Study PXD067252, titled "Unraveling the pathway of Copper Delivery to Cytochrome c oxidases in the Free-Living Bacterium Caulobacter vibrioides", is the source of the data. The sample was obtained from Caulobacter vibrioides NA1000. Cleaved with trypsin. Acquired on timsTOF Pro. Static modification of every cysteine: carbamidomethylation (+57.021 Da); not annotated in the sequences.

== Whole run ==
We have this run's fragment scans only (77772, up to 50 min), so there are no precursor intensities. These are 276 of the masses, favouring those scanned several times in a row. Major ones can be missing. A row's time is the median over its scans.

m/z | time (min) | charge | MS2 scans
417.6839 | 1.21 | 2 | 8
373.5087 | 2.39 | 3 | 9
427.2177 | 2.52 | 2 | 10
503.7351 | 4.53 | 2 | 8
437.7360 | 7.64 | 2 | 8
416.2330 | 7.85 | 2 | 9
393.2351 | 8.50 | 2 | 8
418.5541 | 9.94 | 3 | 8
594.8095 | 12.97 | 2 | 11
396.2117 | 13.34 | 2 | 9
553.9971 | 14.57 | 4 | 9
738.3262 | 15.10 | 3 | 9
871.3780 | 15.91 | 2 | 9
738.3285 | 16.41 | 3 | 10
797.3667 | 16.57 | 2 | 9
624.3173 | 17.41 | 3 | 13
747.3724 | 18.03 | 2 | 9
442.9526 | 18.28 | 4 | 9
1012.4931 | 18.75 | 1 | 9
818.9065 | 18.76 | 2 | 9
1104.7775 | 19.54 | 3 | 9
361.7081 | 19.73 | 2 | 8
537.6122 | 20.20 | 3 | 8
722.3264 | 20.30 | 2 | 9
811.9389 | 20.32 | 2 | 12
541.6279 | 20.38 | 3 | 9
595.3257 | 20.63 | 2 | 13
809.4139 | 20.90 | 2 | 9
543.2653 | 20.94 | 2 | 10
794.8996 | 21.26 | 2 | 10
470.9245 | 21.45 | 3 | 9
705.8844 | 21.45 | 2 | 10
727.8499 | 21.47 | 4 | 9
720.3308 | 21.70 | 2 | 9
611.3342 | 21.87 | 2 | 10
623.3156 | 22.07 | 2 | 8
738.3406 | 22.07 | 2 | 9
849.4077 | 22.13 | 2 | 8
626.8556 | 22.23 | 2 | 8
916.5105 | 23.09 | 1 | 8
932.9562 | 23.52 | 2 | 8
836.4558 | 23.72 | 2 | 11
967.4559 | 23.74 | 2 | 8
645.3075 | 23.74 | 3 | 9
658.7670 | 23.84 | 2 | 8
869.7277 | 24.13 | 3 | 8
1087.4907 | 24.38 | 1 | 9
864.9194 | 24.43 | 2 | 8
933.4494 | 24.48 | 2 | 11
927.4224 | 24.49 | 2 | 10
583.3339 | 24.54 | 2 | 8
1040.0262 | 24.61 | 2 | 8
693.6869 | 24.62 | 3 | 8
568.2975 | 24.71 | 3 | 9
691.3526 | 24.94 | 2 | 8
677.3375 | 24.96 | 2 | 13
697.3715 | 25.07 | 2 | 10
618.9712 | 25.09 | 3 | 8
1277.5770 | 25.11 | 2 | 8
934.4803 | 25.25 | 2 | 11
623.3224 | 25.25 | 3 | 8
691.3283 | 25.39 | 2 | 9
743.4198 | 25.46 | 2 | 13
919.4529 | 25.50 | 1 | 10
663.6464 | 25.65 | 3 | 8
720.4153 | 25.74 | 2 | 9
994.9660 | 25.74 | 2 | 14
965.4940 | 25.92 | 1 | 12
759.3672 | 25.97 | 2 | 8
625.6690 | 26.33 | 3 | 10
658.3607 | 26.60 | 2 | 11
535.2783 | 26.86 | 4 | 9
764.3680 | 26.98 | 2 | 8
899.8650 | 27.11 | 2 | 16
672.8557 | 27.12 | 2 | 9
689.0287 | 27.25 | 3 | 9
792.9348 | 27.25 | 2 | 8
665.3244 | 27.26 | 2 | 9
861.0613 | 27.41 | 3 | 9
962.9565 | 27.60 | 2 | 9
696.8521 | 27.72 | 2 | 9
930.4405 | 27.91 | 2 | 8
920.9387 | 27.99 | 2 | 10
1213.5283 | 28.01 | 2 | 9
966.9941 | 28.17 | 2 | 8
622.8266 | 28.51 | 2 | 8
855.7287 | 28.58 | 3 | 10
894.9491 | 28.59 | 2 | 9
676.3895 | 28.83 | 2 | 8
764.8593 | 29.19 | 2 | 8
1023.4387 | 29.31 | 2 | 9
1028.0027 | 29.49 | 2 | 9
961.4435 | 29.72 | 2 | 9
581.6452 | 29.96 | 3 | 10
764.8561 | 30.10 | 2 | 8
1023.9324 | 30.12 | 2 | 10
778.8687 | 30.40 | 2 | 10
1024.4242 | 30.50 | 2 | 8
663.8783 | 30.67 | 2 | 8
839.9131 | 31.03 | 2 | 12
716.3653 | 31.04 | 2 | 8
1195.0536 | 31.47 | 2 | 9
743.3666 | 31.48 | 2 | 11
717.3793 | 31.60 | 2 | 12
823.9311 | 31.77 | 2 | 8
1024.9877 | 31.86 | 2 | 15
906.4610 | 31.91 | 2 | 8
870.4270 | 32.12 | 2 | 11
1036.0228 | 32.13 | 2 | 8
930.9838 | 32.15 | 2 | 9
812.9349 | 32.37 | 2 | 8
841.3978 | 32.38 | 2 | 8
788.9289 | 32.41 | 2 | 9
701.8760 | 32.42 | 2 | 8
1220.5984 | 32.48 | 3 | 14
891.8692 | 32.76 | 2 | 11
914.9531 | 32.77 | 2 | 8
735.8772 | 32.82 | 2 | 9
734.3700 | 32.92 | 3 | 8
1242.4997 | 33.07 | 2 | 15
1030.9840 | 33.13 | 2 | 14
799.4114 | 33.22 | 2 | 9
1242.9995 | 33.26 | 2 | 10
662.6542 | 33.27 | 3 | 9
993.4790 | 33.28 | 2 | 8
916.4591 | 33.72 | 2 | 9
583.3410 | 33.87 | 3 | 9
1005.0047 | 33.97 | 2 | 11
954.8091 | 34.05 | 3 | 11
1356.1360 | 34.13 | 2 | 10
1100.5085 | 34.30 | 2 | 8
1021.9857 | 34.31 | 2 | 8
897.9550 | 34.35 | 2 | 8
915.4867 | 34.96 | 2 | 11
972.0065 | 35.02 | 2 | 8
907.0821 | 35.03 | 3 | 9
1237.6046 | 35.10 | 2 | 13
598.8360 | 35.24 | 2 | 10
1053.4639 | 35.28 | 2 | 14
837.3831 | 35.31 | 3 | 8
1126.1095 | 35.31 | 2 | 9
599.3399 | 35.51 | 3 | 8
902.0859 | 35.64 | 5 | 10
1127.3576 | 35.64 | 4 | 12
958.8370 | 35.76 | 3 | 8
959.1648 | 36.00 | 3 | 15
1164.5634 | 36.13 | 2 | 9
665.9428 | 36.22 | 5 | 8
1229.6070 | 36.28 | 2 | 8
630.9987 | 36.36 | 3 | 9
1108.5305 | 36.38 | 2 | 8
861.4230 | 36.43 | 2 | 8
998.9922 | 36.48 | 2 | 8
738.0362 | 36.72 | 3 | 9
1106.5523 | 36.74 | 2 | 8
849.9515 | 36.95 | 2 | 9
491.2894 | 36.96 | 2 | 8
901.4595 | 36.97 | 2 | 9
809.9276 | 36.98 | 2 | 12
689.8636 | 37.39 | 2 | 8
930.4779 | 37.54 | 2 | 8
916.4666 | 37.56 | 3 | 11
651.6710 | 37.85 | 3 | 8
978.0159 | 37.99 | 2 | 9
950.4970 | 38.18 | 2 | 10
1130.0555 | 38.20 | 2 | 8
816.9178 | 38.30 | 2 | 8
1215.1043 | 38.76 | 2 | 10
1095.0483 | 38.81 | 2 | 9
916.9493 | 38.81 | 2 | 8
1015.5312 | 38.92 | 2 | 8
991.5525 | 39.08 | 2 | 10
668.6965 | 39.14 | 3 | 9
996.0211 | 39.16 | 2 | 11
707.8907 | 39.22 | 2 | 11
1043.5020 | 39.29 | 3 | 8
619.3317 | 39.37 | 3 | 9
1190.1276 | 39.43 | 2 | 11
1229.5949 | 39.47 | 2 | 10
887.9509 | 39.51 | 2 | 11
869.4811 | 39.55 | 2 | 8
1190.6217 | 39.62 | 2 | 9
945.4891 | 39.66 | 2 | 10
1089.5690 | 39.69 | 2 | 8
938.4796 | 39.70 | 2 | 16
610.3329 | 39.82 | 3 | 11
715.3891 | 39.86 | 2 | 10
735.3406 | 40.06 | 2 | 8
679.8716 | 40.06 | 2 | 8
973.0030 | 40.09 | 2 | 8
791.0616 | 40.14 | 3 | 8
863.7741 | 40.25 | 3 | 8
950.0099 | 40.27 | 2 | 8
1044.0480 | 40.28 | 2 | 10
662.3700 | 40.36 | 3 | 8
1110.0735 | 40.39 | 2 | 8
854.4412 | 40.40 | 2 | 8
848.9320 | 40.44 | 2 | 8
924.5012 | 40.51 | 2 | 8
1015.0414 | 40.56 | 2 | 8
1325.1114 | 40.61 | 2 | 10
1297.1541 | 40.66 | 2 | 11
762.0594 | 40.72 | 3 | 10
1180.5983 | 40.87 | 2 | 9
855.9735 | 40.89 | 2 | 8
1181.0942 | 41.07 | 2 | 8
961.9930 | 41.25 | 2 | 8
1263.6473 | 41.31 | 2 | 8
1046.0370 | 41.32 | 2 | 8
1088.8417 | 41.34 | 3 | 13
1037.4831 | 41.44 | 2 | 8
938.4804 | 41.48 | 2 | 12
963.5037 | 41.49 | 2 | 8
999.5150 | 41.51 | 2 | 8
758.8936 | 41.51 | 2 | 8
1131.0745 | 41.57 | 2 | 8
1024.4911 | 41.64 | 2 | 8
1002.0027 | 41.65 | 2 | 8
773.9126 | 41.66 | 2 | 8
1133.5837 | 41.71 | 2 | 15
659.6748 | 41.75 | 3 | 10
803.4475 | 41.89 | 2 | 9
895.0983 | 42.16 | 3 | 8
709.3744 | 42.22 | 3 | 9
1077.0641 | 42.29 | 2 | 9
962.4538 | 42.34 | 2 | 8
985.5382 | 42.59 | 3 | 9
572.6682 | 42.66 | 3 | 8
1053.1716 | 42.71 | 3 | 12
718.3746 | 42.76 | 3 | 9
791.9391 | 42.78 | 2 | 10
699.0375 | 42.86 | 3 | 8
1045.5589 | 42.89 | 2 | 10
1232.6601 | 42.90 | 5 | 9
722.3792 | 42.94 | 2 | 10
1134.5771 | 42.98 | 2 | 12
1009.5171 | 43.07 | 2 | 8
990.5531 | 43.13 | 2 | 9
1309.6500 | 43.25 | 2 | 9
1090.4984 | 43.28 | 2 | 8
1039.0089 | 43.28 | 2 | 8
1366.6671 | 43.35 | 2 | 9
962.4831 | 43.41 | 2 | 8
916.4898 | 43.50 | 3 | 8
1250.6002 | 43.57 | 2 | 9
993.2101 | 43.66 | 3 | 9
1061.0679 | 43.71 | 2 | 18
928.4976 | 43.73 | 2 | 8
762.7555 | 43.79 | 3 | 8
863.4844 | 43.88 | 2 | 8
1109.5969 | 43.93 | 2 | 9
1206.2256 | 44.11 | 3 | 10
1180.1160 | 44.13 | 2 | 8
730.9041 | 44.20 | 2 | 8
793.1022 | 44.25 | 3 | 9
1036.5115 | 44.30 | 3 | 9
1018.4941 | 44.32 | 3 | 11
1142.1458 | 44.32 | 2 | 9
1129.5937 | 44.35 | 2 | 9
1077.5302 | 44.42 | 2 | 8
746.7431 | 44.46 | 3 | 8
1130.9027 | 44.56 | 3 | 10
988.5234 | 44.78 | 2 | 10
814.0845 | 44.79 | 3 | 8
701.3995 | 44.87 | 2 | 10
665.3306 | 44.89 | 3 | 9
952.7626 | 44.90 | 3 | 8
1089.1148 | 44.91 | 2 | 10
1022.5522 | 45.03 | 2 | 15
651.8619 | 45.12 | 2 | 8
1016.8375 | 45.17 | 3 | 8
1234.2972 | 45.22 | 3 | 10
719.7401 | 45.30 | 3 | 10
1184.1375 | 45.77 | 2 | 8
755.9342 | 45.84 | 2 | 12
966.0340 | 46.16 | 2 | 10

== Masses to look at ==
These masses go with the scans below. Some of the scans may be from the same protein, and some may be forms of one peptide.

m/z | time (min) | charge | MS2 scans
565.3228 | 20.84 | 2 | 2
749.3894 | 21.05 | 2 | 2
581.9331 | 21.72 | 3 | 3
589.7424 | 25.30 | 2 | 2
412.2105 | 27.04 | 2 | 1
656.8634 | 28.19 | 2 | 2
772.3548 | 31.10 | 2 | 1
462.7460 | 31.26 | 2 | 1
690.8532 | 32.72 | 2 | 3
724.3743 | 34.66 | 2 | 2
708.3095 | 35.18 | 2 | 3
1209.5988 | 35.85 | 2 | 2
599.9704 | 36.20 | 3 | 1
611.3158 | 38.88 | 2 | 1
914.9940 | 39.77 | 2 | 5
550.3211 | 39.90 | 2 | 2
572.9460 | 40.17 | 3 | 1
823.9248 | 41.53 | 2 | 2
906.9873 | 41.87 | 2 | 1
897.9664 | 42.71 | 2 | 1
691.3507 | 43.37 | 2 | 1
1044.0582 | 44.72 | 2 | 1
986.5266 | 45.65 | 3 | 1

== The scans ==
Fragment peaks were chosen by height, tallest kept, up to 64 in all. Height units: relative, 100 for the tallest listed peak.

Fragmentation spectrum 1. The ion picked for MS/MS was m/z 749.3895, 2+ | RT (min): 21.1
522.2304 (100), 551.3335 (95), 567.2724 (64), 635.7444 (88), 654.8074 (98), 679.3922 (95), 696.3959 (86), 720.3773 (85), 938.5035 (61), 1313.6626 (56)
Ion assignments: 551.33 y5 | 679.39 y6 +Q | 938.50 y9 +TTG | 1313.66 y12 +EM(ox)V
Sequence: ALEM(ox)VTTGQHVPAK (prob. 0.90)
Protein: Multifunctional fatty acid oxidation complex subunit alpha FadJ (fadJ, A0A0H3CEI3)

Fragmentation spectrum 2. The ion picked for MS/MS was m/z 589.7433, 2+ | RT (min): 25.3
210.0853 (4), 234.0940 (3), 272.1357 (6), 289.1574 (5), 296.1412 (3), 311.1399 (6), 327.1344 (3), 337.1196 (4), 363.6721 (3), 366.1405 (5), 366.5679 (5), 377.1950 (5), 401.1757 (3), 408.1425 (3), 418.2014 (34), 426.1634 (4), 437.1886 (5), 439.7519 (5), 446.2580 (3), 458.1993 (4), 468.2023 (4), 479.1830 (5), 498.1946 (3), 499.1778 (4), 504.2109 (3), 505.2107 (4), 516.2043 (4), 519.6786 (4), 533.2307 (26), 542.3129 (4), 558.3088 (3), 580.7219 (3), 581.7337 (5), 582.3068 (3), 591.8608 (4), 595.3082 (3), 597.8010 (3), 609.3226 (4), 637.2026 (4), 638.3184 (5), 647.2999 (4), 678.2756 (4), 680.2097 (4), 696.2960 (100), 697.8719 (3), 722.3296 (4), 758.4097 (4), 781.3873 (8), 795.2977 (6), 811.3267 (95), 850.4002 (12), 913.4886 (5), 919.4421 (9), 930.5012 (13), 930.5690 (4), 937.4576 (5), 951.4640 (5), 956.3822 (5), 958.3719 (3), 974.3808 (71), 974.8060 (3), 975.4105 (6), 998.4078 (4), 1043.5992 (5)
Ion assignments: 289.16 y2 +NR | 418.20 y3 +E | 533.23 y4 +D | 696.30 y5 +Y | 811.33 y6 +D | 974.38 y7 +Y | 272.14 y2-NH3 | 401.18 y3-NH3 | 516.20 y4-NH3 | 678.28 y5-H2O | 956.38 y7-H2O | 479.18 y7-NH3^2 | 311.14 internal FY | 426.16 internal FYD
Sequence: GFYDYDENR (prob. 0.99)
Protein: Multifunctional fatty acid oxidation complex subunit alpha FadJ (fadJ, A0A0H3CEI3)

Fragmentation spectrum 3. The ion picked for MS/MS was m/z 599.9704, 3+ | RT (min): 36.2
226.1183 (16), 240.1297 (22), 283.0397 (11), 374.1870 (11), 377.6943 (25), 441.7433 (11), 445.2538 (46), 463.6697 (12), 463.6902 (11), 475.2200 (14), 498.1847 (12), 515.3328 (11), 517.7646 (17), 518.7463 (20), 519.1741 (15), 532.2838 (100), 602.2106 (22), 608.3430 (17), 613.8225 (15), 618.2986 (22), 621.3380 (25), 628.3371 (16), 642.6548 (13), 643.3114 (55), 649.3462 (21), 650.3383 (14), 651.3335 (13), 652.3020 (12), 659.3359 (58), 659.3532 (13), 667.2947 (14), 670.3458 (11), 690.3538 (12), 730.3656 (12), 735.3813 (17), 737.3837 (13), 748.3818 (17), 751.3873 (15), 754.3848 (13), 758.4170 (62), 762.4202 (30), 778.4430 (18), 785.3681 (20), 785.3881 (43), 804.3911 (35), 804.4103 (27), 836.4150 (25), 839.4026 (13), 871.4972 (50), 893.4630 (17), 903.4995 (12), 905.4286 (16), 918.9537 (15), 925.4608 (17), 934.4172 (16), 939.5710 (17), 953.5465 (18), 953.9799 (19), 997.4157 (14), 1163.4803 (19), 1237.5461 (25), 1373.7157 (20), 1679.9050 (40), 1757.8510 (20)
Ion assignments: 445.25 y4 | 532.28 y5 +S | 374.19 y7^2 +SQ | 804.39 y8 +G | 905.43 y9 +T | 518.75 y10^2 +M | 649.35 b5 | 762.42 b6 +L | 893.46 b7 +M | 748.38 b14^2 | 643.31 y6-NH3 | 517.76 b9-NH3^2 | 475.22 internal ELMT
Sequence: KLFMELMTGSQSAAQR (prob. 0.99)
Protein: Multifunctional fatty acid oxidation complex subunit alpha FadJ (fadJ, A0A0H3CEI3)

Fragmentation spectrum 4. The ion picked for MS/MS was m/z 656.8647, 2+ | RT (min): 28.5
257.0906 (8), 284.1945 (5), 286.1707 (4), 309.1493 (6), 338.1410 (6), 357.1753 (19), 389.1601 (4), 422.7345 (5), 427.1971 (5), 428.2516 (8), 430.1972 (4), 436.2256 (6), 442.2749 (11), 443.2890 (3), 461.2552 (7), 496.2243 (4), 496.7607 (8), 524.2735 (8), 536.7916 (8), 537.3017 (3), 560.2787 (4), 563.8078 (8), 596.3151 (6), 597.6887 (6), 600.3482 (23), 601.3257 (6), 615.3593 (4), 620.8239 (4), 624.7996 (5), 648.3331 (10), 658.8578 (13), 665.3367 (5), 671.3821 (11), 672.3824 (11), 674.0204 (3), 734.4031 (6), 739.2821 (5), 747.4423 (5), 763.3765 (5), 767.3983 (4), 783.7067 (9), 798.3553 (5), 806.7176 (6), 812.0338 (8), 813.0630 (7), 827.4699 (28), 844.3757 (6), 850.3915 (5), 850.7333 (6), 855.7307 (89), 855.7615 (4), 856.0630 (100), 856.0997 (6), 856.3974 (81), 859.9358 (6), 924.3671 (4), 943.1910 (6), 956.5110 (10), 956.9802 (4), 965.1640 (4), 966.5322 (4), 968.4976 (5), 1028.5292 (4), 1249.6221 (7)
Ion assignments: 442.27 y4 | 600.35 y6 +SA | 671.38 y7 +A | 827.47 y9 +GV | 956.51 y10 +E | 563.81 y12^2 +VA | 286.17 b3 +VSV | 968.50 b11
Sequence: VSVAEGVASAPAVR (prob. 0.90)
Protein: Glycerol-3-phosphate dehydrogenase [NAD(P)+] (gpsA, P58141)

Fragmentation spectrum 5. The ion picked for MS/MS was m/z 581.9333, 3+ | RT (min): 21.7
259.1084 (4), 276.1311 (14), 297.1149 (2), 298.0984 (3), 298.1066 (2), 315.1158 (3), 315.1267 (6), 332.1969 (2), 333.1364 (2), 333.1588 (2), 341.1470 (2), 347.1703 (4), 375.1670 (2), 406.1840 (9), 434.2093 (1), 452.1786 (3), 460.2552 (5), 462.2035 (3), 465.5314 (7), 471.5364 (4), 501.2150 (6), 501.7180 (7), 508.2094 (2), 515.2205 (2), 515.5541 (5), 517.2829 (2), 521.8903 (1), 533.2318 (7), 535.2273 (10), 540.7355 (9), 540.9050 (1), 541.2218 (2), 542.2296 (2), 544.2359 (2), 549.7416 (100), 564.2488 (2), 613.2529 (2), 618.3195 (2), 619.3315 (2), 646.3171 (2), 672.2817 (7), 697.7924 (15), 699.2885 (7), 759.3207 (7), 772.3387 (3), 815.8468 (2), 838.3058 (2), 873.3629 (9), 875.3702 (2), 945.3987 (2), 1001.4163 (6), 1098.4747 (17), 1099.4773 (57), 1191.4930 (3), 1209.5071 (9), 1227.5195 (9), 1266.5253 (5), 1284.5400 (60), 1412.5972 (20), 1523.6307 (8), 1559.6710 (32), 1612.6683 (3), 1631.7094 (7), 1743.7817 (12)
Ion assignments: 406.18 y3 +ACR | 535.23 y4 +E | 672.28 y5 +H | 759.32 y6 +S | 873.36 y7 +N | 1001.42 y9 +GA | 501.22 y9^2 | 1098.47 y10 +P | 549.74 y10^2 | 1227.52 y11 +E | 1284.54 y12 +G | 1412.60 y13 +Q | 471.54 y13^3 | 1559.67 y14 +F | 815.85 y15^2 +A | 544.24 y15^3 | 332.20 b3 +IAF | 460.26 b4 +Q | 517.28 b5 +G | 646.32 b6 +E | 540.74 y10-H2O^2 | 541.22 y10-NH3^2 | 1209.51 y11-H2O | 1266.53 y12-H2O | 697.79 y13-H2O^2 | 1743.78 p | 341.15 internal GEPG | 347.17 internal AFQ | 564.25 internal PGANSH | 501.72 y9^2 iso1
Sequence: IAFQGEPGANSHEACR (prob. 0.99)
Protein: prephenate dehydratase (CCNA_03028, A0A0H3CAK0)

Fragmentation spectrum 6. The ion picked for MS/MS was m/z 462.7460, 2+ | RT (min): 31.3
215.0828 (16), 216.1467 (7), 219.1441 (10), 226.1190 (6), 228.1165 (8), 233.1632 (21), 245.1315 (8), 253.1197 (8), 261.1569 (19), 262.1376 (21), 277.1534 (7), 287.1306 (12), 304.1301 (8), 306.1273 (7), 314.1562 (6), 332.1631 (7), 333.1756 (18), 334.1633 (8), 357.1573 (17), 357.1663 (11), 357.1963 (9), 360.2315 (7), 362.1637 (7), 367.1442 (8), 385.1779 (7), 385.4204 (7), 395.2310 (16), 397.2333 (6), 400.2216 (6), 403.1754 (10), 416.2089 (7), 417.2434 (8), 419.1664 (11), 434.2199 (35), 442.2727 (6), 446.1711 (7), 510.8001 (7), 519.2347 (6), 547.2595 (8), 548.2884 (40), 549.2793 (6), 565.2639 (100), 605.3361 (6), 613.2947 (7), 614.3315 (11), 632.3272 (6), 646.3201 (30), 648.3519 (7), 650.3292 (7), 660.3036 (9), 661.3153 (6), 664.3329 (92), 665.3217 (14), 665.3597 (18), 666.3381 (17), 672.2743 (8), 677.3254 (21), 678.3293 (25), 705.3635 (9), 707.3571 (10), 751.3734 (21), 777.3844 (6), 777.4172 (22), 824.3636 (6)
Ion assignments: 262.14 y2 +DK | 333.18 y3 +A | 434.22 y4 +T | 565.26 y5 +M | 664.33 y6 +V | 777.42 y7 +L | 261.16 b2 +FL | 360.23 b3 +V | 416.21 y4-H2O | 547.26 y5-H2O | 646.32 y6-H2O | 233.16 a2 | 304.13 internal MTA | 332.16 internal VMT
Sequence: FLVMTADK (prob. 0.99)
Protein: prephenate dehydratase (CCNA_03028, A0A0H3CAK0)

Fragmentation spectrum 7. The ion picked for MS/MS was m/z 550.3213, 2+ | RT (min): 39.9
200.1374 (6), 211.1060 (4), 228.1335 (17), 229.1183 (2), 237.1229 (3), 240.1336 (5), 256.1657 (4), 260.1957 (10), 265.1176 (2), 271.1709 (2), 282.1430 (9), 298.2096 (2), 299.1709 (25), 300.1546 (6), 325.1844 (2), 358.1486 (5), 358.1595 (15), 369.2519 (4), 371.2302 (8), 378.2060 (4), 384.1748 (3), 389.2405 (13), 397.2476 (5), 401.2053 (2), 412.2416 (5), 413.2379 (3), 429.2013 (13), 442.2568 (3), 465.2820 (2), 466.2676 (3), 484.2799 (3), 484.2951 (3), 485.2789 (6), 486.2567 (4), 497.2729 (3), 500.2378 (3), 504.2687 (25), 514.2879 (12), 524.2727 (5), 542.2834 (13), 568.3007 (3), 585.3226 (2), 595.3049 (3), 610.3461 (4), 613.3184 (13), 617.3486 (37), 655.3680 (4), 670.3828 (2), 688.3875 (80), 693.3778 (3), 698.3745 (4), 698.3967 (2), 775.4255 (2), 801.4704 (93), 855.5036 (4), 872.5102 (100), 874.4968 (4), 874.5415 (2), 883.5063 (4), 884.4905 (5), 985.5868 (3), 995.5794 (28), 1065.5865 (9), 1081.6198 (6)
Ion assignments: 260.20 y2 +LK | 389.24 y3 +E | 504.27 y4 +D | 617.35 y5 +L | 688.39 y6 +A | 801.47 y7 +L | 872.51 y8 +A | 985.59 y9 +L | 228.13 b2 +NL | 299.17 b3 +A | 371.23 y3-H2O | 486.26 y4-H2O | 670.38 y6-H2O | 484.30 y9-H2O^2 | 211.11 b2-NH3 | 282.14 b3-NH3 | 465.28 b5-H2O | 466.27 b5-NH3 | 200.14 a2 | 229.12 internal LD | 256.17 internal ALA | 298.21 internal LAL | 300.15 internal ALD | 358.16 internal LDE | 369.25 internal LALA | 413.24 internal LALD
Sequence: NLALALDELK (prob. 0.99)
Protein: prephenate dehydratase (CCNA_03028, A0A0H3CAK0)

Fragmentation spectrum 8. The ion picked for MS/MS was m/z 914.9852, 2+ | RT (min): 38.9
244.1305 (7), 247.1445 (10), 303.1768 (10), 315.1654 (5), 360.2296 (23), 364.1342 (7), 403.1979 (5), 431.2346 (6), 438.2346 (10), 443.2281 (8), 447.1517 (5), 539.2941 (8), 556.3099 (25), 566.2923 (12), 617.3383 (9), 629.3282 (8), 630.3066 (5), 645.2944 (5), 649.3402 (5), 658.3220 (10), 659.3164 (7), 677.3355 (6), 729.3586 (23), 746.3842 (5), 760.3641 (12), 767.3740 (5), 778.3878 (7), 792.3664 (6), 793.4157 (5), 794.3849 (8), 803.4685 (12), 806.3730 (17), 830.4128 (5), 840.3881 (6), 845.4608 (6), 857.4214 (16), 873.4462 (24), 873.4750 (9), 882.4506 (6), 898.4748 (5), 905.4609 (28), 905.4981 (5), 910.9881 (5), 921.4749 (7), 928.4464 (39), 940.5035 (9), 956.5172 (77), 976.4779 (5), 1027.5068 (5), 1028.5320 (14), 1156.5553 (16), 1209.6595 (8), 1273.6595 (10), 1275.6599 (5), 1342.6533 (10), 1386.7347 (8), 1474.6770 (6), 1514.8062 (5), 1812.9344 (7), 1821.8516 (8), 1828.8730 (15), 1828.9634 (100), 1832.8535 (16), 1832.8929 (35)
Ion assignments: 303.18 y3 +AGR | 617.34 y6 +NSI | 746.38 y7 +E | 956.52 y9 +PI | 1273.66 y12 +GM(ox)I | 1386.73 y13 +L | 1514.81 y14 +Q | 793.42 y15^2 +A | 244.13 b3 +SGV | 315.17 b4 +A | 443.23 b5 +Q | 556.31 b6 +L | 760.36 b8 +GM(ox) | 873.45 b9 +I | 729.36 y7-NH3 | 1209.66 y12-CH4SO | 845.46 a9 | 1828.96 p | 431.23 internal LGM(ox)I
Sequence: SGVAQLGM(ox)IPIENSIAGR (prob. 0.99)
Protein: prephenate dehydratase (CCNA_03028, A0A0H3CAK0)

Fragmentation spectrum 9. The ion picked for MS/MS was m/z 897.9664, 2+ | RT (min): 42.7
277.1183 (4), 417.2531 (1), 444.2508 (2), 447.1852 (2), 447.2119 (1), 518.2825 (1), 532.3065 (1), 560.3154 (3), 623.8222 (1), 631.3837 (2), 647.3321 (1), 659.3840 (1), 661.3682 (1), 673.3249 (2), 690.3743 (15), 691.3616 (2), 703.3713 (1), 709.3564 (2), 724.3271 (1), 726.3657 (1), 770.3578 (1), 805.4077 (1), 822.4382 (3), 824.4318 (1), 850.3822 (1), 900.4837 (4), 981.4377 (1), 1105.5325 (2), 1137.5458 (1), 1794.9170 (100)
Ion assignments: 690.37 y5 | 805.41 y6 +D | 703.37 y12^2 | 824.43 y14^2 +EI | 277.12 b2 +FE | 560.32 b5 +ILG | 659.38 b6 +V | 822.44 b7 +Y | 631.38 a6
Sequence: FEILGVYPADPFRDR (prob. 0.99)
Protein: prephenate dehydratase (CCNA_03028, A0A0H3CAK0)

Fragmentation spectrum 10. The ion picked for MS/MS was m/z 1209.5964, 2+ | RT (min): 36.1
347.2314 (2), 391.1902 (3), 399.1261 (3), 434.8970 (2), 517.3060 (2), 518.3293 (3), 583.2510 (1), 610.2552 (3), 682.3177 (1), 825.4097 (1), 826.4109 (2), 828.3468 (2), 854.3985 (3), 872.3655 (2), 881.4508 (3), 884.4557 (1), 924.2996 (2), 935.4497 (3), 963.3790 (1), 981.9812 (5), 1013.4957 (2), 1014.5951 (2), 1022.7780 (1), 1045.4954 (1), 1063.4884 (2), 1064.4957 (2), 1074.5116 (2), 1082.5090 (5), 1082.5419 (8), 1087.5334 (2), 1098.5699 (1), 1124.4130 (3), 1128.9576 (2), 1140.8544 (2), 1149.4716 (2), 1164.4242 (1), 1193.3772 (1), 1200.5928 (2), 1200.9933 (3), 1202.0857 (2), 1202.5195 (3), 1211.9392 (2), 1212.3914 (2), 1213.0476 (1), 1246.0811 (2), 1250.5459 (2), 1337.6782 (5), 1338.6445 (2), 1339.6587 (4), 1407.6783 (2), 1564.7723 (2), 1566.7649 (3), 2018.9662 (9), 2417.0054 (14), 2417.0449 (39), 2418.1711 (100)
Ion assignments: 517.31 y5 | 881.45 y9 | 1564.77 y15 | 2018.97 y20 | 854.40 b9 | 1082.51 b11 +Q(deam)V | 1064.50 b11-H2O | 1200.59 p-H2O^2 | 2418.17 p
Sequence: ATVQGPDGQQ(deam)VPVQMGSYGVGVSR (prob. 0.45) or other (prob. 0.55)
Protein: Proline--tRNA ligase (proS, B8GWT1), if the peptide is right

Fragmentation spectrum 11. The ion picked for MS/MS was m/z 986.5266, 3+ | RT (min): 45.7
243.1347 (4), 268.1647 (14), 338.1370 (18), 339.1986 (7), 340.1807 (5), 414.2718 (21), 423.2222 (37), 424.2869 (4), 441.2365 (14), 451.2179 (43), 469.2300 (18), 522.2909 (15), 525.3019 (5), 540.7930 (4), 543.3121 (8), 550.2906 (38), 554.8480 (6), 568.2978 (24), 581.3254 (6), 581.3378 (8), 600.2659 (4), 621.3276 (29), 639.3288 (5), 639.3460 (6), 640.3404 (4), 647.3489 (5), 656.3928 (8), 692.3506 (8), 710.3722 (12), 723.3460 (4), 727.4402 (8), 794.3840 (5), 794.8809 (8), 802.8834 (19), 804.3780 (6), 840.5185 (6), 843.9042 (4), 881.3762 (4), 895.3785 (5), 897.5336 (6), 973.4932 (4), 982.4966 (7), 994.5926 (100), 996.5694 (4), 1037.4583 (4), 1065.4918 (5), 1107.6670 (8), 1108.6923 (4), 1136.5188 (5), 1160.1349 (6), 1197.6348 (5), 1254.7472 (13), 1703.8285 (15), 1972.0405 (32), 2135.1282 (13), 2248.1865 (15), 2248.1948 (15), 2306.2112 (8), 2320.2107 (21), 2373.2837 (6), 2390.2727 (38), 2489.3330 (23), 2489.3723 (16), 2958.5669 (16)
Ion assignments: 414.27 y4 | 543.31 y5 +E | 656.39 y6 +L | 727.44 y7 +A | 840.52 y8 +I | 897.53 y9 +G | 994.59 y10 +P | 1107.67 y11 +L | 1254.75 y12 +F | 2135.13 y20 | 2248.19 y21 +I | 1160.13 y22^2 +A | 2390.27 y23 +A | 2489.33 y24 +V | 469.23 b4 | 568.30 b5 +V | 639.33 b6 +A | 710.37 b7 +A | 802.88 b15^2 | 1703.83 b16 +V | 982.50 b18^2 +FL | 525.30 y5-H2O | 2373.28 y23-NH3 | 338.14 b3-H2O | 451.22 b4-H2O | 550.29 b5-H2O | 621.33 b6-H2O | 692.35 b7-H2O | 843.90 b16-NH3^2 | 973.49 b18-H2O^2 | 441.24 a4 | 243.13 internal EI | 268.16 internal LPG | 581.33 internal PEIVAA
Sequence: EPEIVAAINDTHENAVFLPGIALEPGIK (prob. 0.99)
Protein: Glycerol-3-phosphate dehydrogenase [NAD(P)+] (gpsA, P58141)

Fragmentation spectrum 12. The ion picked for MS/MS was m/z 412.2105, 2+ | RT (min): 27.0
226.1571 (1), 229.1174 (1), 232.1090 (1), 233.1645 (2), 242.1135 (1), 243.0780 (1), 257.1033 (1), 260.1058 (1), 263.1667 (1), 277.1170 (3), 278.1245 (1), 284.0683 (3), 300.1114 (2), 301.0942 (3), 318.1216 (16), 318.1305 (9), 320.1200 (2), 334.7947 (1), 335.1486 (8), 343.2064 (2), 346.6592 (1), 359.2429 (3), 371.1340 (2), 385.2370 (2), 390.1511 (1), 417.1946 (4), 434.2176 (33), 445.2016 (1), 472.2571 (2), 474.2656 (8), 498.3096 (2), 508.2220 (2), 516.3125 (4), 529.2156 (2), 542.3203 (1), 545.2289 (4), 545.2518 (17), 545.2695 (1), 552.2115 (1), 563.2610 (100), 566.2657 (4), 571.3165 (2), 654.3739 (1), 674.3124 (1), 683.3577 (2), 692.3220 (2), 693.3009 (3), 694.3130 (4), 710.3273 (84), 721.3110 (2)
Ion assignments: none
Sequence: no peptide assigned

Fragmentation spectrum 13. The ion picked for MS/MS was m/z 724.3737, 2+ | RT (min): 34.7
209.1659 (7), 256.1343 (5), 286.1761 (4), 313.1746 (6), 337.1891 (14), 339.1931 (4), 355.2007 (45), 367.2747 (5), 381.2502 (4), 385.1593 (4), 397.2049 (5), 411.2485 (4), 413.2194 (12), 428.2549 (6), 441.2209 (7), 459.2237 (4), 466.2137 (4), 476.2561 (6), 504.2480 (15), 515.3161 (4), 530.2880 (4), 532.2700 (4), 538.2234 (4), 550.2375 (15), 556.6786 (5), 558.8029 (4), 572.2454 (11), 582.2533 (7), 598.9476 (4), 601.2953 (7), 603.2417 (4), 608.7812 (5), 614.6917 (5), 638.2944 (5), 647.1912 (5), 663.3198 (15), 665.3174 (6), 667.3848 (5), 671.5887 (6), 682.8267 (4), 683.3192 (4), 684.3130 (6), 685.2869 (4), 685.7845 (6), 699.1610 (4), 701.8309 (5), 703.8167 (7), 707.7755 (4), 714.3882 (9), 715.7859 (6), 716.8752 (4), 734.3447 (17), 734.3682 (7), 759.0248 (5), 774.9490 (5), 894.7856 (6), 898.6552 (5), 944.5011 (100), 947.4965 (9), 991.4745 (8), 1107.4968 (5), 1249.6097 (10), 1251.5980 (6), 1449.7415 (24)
Ion assignments: 550.24 y4 | 663.32 y5 +L | 734.37 y6 +A | 944.50 y8 +PI | 1249.61 y11 +SSM | 286.18 b3 +VVS | 504.25 b5 +SM | 601.30 b6 +P | 714.39 b7 +I | 355.20 b4-H2O | 476.26 a5 | 413.22 internal MPIA
Sequence: VVSSMPIALSQCR (prob. 0.99)
Protein: prephenate dehydratase (CCNA_03028, A0A0H3CAK0)

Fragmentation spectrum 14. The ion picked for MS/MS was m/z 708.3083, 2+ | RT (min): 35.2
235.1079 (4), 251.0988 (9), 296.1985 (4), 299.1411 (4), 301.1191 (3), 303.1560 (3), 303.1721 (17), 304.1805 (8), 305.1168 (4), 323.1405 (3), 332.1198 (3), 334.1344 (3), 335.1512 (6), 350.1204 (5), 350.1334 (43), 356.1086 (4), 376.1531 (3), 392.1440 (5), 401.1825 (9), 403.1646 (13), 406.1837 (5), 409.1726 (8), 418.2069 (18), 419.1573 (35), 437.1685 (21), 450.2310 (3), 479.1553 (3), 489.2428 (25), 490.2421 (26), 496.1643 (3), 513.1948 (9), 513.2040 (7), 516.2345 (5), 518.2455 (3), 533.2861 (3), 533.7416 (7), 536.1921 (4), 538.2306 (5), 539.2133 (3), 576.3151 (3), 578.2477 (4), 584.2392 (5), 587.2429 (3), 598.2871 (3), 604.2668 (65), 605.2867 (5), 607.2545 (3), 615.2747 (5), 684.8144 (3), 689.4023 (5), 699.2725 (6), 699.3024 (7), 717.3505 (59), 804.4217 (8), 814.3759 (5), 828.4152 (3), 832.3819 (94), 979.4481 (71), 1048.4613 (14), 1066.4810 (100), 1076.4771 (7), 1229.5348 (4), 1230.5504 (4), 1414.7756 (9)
Ion assignments: 303.17 y3 +GAR | 418.21 y4 +D | 489.24 y5 +A | 604.27 y6 +D | 717.35 y7 +L | 832.38 y8 +D | 979.45 y9 +F | 1066.48 y10 +S | 533.74 y10^2 | 1229.53 y11 +Y | 615.27 y11^2 | 350.13 b3 +DAY | 437.17 b4 +S | 584.24 b5 +F | 699.27 b6 +D | 401.18 y4-NH3 | 587.24 y6-NH3 | 814.38 y8-H2O | 1048.46 y10-H2O | 332.12 b3-H2O | 419.16 b4-H2O | 409.17 a4 | 699.30 p-H2O^2 | 235.11 internal AY | 513.19 internal YSFD
Sequence: DAYSFDLDADGAR (prob. 0.99)
Protein: Proline--tRNA ligase (proS, B8GWT1)

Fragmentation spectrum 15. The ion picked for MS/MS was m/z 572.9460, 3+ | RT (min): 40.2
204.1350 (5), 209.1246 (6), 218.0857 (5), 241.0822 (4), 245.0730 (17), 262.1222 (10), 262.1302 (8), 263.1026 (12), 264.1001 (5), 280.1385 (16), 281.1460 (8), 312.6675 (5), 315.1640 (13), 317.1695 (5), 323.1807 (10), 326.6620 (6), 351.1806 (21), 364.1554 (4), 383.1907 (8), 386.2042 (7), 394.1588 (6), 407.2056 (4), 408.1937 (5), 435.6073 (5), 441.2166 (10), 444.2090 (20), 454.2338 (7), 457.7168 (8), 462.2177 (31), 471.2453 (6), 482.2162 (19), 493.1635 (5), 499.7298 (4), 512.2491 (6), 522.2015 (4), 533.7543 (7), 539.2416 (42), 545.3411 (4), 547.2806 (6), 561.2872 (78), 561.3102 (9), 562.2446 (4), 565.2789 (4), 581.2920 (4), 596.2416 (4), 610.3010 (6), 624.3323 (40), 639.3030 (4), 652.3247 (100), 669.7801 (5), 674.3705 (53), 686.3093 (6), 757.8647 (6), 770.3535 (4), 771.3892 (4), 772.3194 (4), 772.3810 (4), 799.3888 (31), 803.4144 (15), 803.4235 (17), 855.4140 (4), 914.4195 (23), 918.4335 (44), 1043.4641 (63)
Ion assignments: 204.14 y2 +GK | 462.22 y4 +EE | 561.29 y5 +V | 281.15 y5^2 | 674.37 y6 +L | 803.41 y7 +E | 918.43 y8 +D | 280.14 b3 +AAH | 351.18 b4 +A | 482.22 b5 +M | 539.24 b6 +G | 652.32 b7 +L | 326.66 b7^2 | 799.39 b8 +F | 914.42 b9 +D | 457.72 b9^2 | 1043.46 b10 +E | 315.16 y3-H2O | 444.21 y4-H2O | 581.29 y10-NH3^2 | 262.13 b3-H2O | 323.18 a4 | 624.33 a7 | 263.10 internal FD | 471.25 internal ELVE
Sequence: AAHAMGLFDELVEEGK (prob. 0.99)
Protein: Multifunctional fatty acid oxidation complex subunit alpha FadJ (fadJ, A0A0H3CEI3)

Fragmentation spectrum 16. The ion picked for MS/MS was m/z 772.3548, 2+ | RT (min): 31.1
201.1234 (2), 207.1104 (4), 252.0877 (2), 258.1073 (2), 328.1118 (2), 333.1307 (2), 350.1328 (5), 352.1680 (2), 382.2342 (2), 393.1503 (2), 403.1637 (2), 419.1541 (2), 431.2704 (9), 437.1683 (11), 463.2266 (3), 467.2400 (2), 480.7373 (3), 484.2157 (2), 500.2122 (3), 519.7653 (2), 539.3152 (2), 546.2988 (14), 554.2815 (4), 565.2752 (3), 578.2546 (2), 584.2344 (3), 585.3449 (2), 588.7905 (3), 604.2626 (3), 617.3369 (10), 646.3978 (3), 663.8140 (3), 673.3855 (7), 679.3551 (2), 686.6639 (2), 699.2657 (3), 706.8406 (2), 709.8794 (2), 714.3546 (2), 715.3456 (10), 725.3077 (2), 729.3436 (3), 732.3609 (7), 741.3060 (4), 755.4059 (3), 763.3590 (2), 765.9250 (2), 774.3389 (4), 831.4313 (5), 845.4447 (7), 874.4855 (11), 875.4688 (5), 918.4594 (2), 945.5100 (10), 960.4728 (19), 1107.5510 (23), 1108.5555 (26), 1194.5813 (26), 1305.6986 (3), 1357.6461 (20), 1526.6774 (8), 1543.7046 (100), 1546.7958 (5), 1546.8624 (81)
Compared with scan 14, this peptide measures about 128.09 Da heavier. Recurring here: that scan's b3, b4, b5 and b6. Shifted by that mass: scan 14's y3 to 431.27 (y4 here), y4 to 546.30 (y5 here), y5 to 617.34 (y6 here), y6 to 732.36 (y7 here), y7 to 845.44 (y8 here).
Ion assignments: 431.27 y4 | 546.30 y5 +D | 617.34 y6 +A | 732.36 y7 +D | 845.44 y8 +L | 960.47 y9 +D | 480.74 y9^2 | 1107.55 y10 +F | 554.28 y10^2 | 1194.58 y11 +S | 1357.65 y12 +Y | 350.13 b3 +DAY | 437.17 b4 +S | 584.23 b5 +F | 699.27 b6 +D | 714.35 y7-H2O | 715.35 y7-NH3 | 588.79 y11-H2O^2 | 419.15 b4-H2O | 763.36 p-H2O^2 | 1543.70 p | 1108.56 y10 iso1
Sequence: DAYSFDLDADGARK (prob. 0.99)
Protein: Proline--tRNA ligase (proS, B8GWT1)

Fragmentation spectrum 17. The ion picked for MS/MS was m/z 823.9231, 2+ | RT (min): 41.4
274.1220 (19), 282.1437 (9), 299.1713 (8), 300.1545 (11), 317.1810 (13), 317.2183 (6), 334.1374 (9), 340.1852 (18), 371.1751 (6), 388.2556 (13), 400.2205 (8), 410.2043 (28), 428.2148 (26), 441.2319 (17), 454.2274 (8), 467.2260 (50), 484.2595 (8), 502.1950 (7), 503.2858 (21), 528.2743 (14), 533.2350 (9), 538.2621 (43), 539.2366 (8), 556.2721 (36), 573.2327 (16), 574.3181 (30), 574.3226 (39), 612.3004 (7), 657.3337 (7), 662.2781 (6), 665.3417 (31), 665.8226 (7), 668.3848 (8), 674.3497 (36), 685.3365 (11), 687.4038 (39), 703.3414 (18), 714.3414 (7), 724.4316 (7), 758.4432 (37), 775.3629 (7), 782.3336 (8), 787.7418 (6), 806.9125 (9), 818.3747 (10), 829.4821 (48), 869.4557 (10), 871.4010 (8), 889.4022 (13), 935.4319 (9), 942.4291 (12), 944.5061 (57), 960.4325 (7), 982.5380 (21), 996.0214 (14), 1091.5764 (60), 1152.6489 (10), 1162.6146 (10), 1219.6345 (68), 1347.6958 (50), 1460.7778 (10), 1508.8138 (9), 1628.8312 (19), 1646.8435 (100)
Ion assignments: 317.22 y3 +AVK | 388.26 y4 +A | 503.29 y5 +D | 574.32 y6 +A | 687.40 y7 +I | 758.44 y8 +A | 829.48 y9 +A | 944.51 y10 +D | 1091.58 y11 +F | 1162.61 y12 +A | 1219.63 y13 +G | 1347.70 y14 +Q | 674.35 y14^2 | 1460.78 y15 +L | 300.15 b3 +EGL | 428.21 b4 +Q | 556.27 b6 +GA | 703.34 b7 +F | 818.37 b8 +D | 889.40 b9 +A | 960.43 b10 +A | 665.34 y14-H2O^2 | 282.14 b3-H2O | 410.20 b4-H2O | 467.23 b5-H2O | 538.26 b6-H2O | 685.34 b7-H2O | 871.40 b9-H2O | 942.43 b10-H2O | 400.22 a4 | 528.27 a6 | 1646.84 p | 299.17 internal GLQ | 334.14 internal AFD
Sequence: EGLQGAFDAAIADAAVK (prob. 0.99)
Protein: Multifunctional fatty acid oxidation complex subunit alpha FadJ (fadJ, A0A0H3CEI3)

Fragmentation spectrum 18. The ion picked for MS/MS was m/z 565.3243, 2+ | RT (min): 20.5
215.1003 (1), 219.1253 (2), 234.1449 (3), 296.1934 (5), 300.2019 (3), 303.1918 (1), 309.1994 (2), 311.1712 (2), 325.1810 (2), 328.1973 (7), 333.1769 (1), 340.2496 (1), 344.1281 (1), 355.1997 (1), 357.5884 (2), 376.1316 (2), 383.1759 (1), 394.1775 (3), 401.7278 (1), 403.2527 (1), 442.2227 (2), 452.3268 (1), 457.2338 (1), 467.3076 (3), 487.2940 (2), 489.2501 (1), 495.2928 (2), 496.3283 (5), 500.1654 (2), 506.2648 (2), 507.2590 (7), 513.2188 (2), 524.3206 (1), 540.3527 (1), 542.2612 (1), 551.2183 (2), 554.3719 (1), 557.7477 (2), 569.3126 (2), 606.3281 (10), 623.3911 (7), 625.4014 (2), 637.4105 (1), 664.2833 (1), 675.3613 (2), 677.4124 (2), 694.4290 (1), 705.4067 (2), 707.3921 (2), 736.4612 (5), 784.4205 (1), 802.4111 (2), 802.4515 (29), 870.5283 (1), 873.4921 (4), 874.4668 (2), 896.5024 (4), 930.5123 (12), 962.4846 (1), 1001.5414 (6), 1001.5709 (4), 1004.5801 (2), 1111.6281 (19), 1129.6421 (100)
Ion assignments: 234.14 y2 +SK | 394.18 y3 +C | 507.26 y4 +L | 606.33 y5 +V | 705.41 y6 +V | 802.45 y7 +P | 401.73 y7^2 | 873.49 y8 +A | 930.51 y9 +G | 1001.54 y10 +A | 328.20 b4 | 524.32 b6 +PV | 623.39 b7 +V | 736.46 b8 +L | 896.50 b9 +C | 489.25 y4-H2O | 311.17 b4-NH3 | 303.19 b7-H2O^2 | 300.20 a4 | 1129.64 p | 569.31 internal PVVLC
Sequence: KAGAPVVLCSK (prob. 0.99)
Protein: Glycerol-3-phosphate dehydrogenase [NAD(P)+] (gpsA, P58141)

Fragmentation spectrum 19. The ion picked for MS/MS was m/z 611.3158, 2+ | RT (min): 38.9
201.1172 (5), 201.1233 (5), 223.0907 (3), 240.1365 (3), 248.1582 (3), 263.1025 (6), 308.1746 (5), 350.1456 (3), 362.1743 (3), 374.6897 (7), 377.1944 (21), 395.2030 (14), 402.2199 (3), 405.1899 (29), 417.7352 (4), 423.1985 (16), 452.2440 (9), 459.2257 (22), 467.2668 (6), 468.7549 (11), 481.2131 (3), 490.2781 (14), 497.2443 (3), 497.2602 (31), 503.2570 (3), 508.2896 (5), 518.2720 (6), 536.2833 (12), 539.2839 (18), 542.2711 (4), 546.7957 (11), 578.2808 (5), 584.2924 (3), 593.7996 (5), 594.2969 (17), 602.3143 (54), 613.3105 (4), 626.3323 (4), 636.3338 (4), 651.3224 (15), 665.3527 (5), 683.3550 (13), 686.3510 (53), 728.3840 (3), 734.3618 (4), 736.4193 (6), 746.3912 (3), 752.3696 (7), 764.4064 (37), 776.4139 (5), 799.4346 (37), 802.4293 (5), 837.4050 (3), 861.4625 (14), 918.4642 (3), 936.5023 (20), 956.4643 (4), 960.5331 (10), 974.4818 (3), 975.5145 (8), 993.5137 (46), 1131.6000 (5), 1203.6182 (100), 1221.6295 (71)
Ion assignments: 248.16 y2 +TK | 452.24 y4 +FG | 539.28 y5 +S | 686.35 y6 +F | 799.43 y7 +I | 936.50 y8 +H | 468.75 y8^2 | 993.51 y9 +G | 497.26 y9^2 | 546.80 y10^2 +V | 423.20 b4 | 536.28 b5 +I | 683.36 b6 +F | 459.23 b8^2 +SF | 974.48 b9 +G | 975.51 y9-H2O | 405.19 b4-H2O | 518.27 b5-H2O | 752.37 b7-H2O | 956.46 b9-H2O | 201.12 a2 | 395.20 a4 | 508.29 a5 | 602.31 p-H2O^2 | 1221.63 p | 308.17 internal GHI
Sequence: EVGHIFSFGTK (prob. 0.99)
Protein: Proline--tRNA ligase (proS, B8GWT1)

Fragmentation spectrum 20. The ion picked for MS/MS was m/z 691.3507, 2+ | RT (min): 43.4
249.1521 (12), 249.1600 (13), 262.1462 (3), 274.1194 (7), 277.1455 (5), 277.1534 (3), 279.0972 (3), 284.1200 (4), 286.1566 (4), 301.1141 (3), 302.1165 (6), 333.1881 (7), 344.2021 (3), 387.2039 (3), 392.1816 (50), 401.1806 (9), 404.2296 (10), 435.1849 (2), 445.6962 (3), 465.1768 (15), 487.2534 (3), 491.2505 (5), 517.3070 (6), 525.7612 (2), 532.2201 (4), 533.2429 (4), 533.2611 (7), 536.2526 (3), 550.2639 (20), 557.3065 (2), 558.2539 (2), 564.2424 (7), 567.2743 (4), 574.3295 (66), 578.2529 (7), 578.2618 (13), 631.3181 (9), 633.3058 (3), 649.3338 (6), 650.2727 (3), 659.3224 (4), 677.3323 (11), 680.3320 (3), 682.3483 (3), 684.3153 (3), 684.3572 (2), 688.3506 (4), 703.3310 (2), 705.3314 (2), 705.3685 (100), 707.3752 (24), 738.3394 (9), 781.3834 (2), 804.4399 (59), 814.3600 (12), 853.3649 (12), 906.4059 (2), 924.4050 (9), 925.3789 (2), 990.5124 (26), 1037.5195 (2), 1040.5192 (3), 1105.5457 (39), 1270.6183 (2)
Ion assignments: 262.15 y2 +SR | 333.19 y3 +A | 404.23 y4 +A | 517.31 y5 +L | 574.33 y6 +G | 705.37 y7 +M | 804.44 y8 +V | 990.51 y9 +W | 1105.55 y10 +D | 277.15 b2 +LY | 392.18 b3 +D | 578.26 b4 +W | 677.33 b5 +V | 387.20 y4-NH3 | 557.31 y6-NH3 | 688.35 y7-NH3 | 487.25 y9-NH3^2 | 659.32 b5-H2O | 249.16 a2 | 550.26 a4 | 649.33 a5 | 682.35 p-H2O^2 | 279.10 internal YD | 286.16 internal WV | 401.18 internal DWV | 465.18 internal YDW | 532.22 internal DWVM | 564.24 internal YDWV
Sequence: LYDWVMGLAASR (prob. 0.99)
Protein: Conserved hypothetical membrane protein (CCNA_02278, A0A0H3CAA0)

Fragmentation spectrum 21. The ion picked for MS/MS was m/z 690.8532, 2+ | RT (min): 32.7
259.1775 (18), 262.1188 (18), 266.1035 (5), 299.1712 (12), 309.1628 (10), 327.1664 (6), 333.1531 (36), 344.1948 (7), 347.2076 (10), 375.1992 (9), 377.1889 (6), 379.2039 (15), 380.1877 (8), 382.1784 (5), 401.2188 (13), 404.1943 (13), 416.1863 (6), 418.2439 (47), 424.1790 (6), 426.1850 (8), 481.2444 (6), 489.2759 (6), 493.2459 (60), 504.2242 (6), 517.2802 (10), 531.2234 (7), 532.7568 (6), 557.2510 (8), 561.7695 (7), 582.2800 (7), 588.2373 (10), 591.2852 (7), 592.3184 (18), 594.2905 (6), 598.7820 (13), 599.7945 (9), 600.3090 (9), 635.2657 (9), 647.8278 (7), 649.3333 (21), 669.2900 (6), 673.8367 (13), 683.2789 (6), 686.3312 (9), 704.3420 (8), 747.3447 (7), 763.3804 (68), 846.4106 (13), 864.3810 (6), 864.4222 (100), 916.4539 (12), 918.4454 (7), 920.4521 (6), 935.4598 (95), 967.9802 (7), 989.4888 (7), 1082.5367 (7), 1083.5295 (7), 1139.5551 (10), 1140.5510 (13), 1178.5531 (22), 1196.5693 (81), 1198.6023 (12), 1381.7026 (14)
Ion assignments: 379.20 y3 +MTK | 493.25 y4 +N | 592.32 y5 +V | 649.33 y6 +G | 763.38 y7 +N | 864.42 y8 +T | 935.46 y9 +A | 1082.54 y10 +F | 1139.56 y11 +G | 1196.57 y12 +G | 598.78 y12^2 | 299.17 b4 | 517.28 b6 +FA | 846.41 y8-H2O | 918.45 y9-NH3 | 532.76 y10-H2O^2 | 561.77 y11-NH3^2 | 1178.55 y12-H2O | 600.31 b7-H2O | 262.12 internal GGF | 1140.55 y11 iso1
Sequence: ALGGFATNGVNMTK (prob. 0.99)
Protein: prephenate dehydratase (CCNA_03028, A0A0H3CAK0)

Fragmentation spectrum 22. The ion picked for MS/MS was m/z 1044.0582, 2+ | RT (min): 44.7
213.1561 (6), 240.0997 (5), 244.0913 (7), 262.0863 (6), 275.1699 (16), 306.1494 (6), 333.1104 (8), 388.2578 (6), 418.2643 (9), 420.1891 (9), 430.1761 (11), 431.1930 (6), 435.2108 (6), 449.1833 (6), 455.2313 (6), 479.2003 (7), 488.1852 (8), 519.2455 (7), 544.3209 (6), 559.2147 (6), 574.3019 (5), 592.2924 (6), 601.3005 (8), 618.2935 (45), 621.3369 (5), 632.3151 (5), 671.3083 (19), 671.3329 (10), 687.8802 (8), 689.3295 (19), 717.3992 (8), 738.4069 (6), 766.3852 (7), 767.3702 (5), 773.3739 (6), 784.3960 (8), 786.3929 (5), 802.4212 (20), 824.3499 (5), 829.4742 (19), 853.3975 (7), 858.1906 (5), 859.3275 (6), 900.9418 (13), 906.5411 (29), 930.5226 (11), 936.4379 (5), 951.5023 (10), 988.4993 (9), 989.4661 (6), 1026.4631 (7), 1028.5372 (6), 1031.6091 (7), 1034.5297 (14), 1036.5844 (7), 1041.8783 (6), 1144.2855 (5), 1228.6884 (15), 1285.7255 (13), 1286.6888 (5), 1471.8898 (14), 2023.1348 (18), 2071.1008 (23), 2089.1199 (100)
Ion assignments: 275.17 y3 +AGK | 388.26 y4 +L | 829.47 y8 | 930.52 y9 +T | 1228.69 y12 +QGL | 1285.73 y13 +G | 262.09 b2 +NM(ox) | 618.29 b6 | 689.33 b7 +A | 802.42 b8 +L | 430.18 b4-H2O | 488.19 b5-NH3 | 671.31 b7-H2O | 784.40 b8-H2O
Sequence: NM(ox)SVGLALGQGLTLEQALAGK (prob. 0.90)
Protein: Glycerol-3-phosphate dehydrogenase [NAD(P)+] (gpsA, P58141)

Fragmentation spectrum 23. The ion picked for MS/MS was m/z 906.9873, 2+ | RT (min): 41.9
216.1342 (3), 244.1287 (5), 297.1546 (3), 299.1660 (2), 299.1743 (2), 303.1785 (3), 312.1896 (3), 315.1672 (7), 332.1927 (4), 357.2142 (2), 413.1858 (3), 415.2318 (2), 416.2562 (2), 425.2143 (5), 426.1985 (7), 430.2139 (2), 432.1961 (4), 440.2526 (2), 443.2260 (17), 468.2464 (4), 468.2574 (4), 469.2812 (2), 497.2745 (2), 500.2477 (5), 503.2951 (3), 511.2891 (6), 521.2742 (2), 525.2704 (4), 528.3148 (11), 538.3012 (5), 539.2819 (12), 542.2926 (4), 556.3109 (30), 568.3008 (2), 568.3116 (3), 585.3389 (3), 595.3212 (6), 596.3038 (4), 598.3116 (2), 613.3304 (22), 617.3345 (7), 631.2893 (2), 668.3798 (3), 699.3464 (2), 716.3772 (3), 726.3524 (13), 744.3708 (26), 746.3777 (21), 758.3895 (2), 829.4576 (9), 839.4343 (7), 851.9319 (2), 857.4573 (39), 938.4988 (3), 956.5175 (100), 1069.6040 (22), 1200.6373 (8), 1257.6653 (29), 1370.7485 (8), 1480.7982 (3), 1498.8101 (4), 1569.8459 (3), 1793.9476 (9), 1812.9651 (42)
Relative to scan 8, the neutral mass is about 16.00 Da lighter. Recurring here: scan 8's b3, b4, b5, b6, y3, y6, y7 and y9. Shifted by that mass: scan 8's b8 to 744.37, b9 to 857.46, y12 to 1257.67, y13 to 1370.75, y14 to 1498.81.
Ion assignments: 303.18 y3 +AGR | 503.30 y5 +SI | 617.33 y6 +N | 746.38 y7 +E | 956.52 y9 +PI | 1069.60 y10 +I | 1200.64 y11 +M | 1257.67 y12 +G | 1370.75 y13 +L | 1498.81 y14 +Q | 1569.85 y15 +A | 244.13 b3 +SGV | 315.17 b4 +A | 443.23 b5 +Q | 556.31 b6 +L | 613.33 b7 +G | 744.37 b8 +M | 857.46 b9 +I | 938.50 y9-H2O | 1480.80 y14-H2O | 297.15 b4-H2O | 425.21 b5-H2O | 426.20 b5-NH3 | 538.30 b6-H2O | 539.28 b6-NH3 | 595.32 b7-H2O | 596.30 b7-NH3 | 216.13 a3 | 415.23 a5 | 528.31 a6 | 585.34 a7 | 716.38 a8 | 829.46 a9 | 1812.97 p | 299.17 internal VAQ | 430.21 internal QLGM
Sequence: SGVAQLGMIPIENSIAGR (prob. 0.99)
Protein: prephenate dehydratase (CCNA_03028, A0A0H3CAK0)

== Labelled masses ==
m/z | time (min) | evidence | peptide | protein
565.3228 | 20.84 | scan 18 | KAGAPVVLCSK | gpsA
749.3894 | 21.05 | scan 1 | ALEM(ox)VTTGQHVPAK | fadJ
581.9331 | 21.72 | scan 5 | IAFQGEPGANSHEACR | prephenate dehydratase (A0A0H3CAK0)
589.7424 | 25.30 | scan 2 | GFYDYDENR | fadJ
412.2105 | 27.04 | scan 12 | unassigned | -
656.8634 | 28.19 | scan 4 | VSVAEGVASAPAVR | gpsA
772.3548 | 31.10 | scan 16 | DAYSFDLDADGARK | proS
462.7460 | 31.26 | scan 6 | FLVMTADK | prephenate dehydratase (A0A0H3CAK0)
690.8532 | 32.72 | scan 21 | ALGGFATNGVNMTK | prephenate dehydratase (A0A0H3CAK0)
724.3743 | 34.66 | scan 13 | VVSSMPIALSQCR | prephenate dehydratase (A0A0H3CAK0)
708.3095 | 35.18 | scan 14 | DAYSFDLDADGAR | proS
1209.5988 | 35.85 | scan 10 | ATVQGPDGQQ(deam)VPVQMGSYGVGVSR (only a guess) | proS, if the peptide is right
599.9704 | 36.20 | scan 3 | KLFMELMTGSQSAAQR | fadJ
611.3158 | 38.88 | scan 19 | EVGHIFSFGTK | proS
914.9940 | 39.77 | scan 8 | SGVAQLGM(ox)IPIENSIAGR | prephenate dehydratase (A0A0H3CAK0)
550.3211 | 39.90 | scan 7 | NLALALDELK | prephenate dehydratase (A0A0H3CAK0)
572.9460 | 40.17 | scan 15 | AAHAMGLFDELVEEGK | fadJ
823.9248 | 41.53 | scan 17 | EGLQGAFDAAIADAAVK | fadJ
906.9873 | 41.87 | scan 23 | SGVAQLGMIPIENSIAGR | prephenate dehydratase (A0A0H3CAK0)
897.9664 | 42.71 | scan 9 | FEILGVYPADPFRDR | prephenate dehydratase (A0A0H3CAK0)
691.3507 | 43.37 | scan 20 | LYDWVMGLAASR | Conserved hypothetical membrane protein (A0A0H3CAA0)
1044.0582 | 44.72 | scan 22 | NM(ox)SVGLALGQGLTLEQALAGK | gpsA
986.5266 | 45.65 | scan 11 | EPEIVAAINDTHENAVFLPGIALEPGIK | gpsA

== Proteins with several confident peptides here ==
- Scans 1, 2, 3, 15 and 17: 5 peptides of Multifunctional fatty acid oxidation complex subunit alpha FadJ (fadJ, A0A0H3CEI3). These scans cover residues 39-55, 156-185, 265-280 and 567-575 of its 696 residues.
- Scans 4, 11, 18 and 22: 4 peptides of Glycerol-3-phosphate dehydrogenase [NAD(P)+] (gpsA, P58141). These scans cover residues 35-62, 97-107 and 255-289 of its 331 residues.
- Scans 5, 6, 7, 8, 9, 13, 21 and 23: 7 peptides of prephenate dehydratase (CCNA_03028, A0A0H3CAK0). These scans cover residues 7-22, 45-62, 102-114, 176-183, 212-225, 252-261 and 267-281 of its 283 residues.
- Scans 14, 16 and 19: 3 peptides of Proline--tRNA ligase (proS, B8GWT1). These scans cover residues 159-172 and 282-292 of its 443 residues. Scan 10 may belong here too.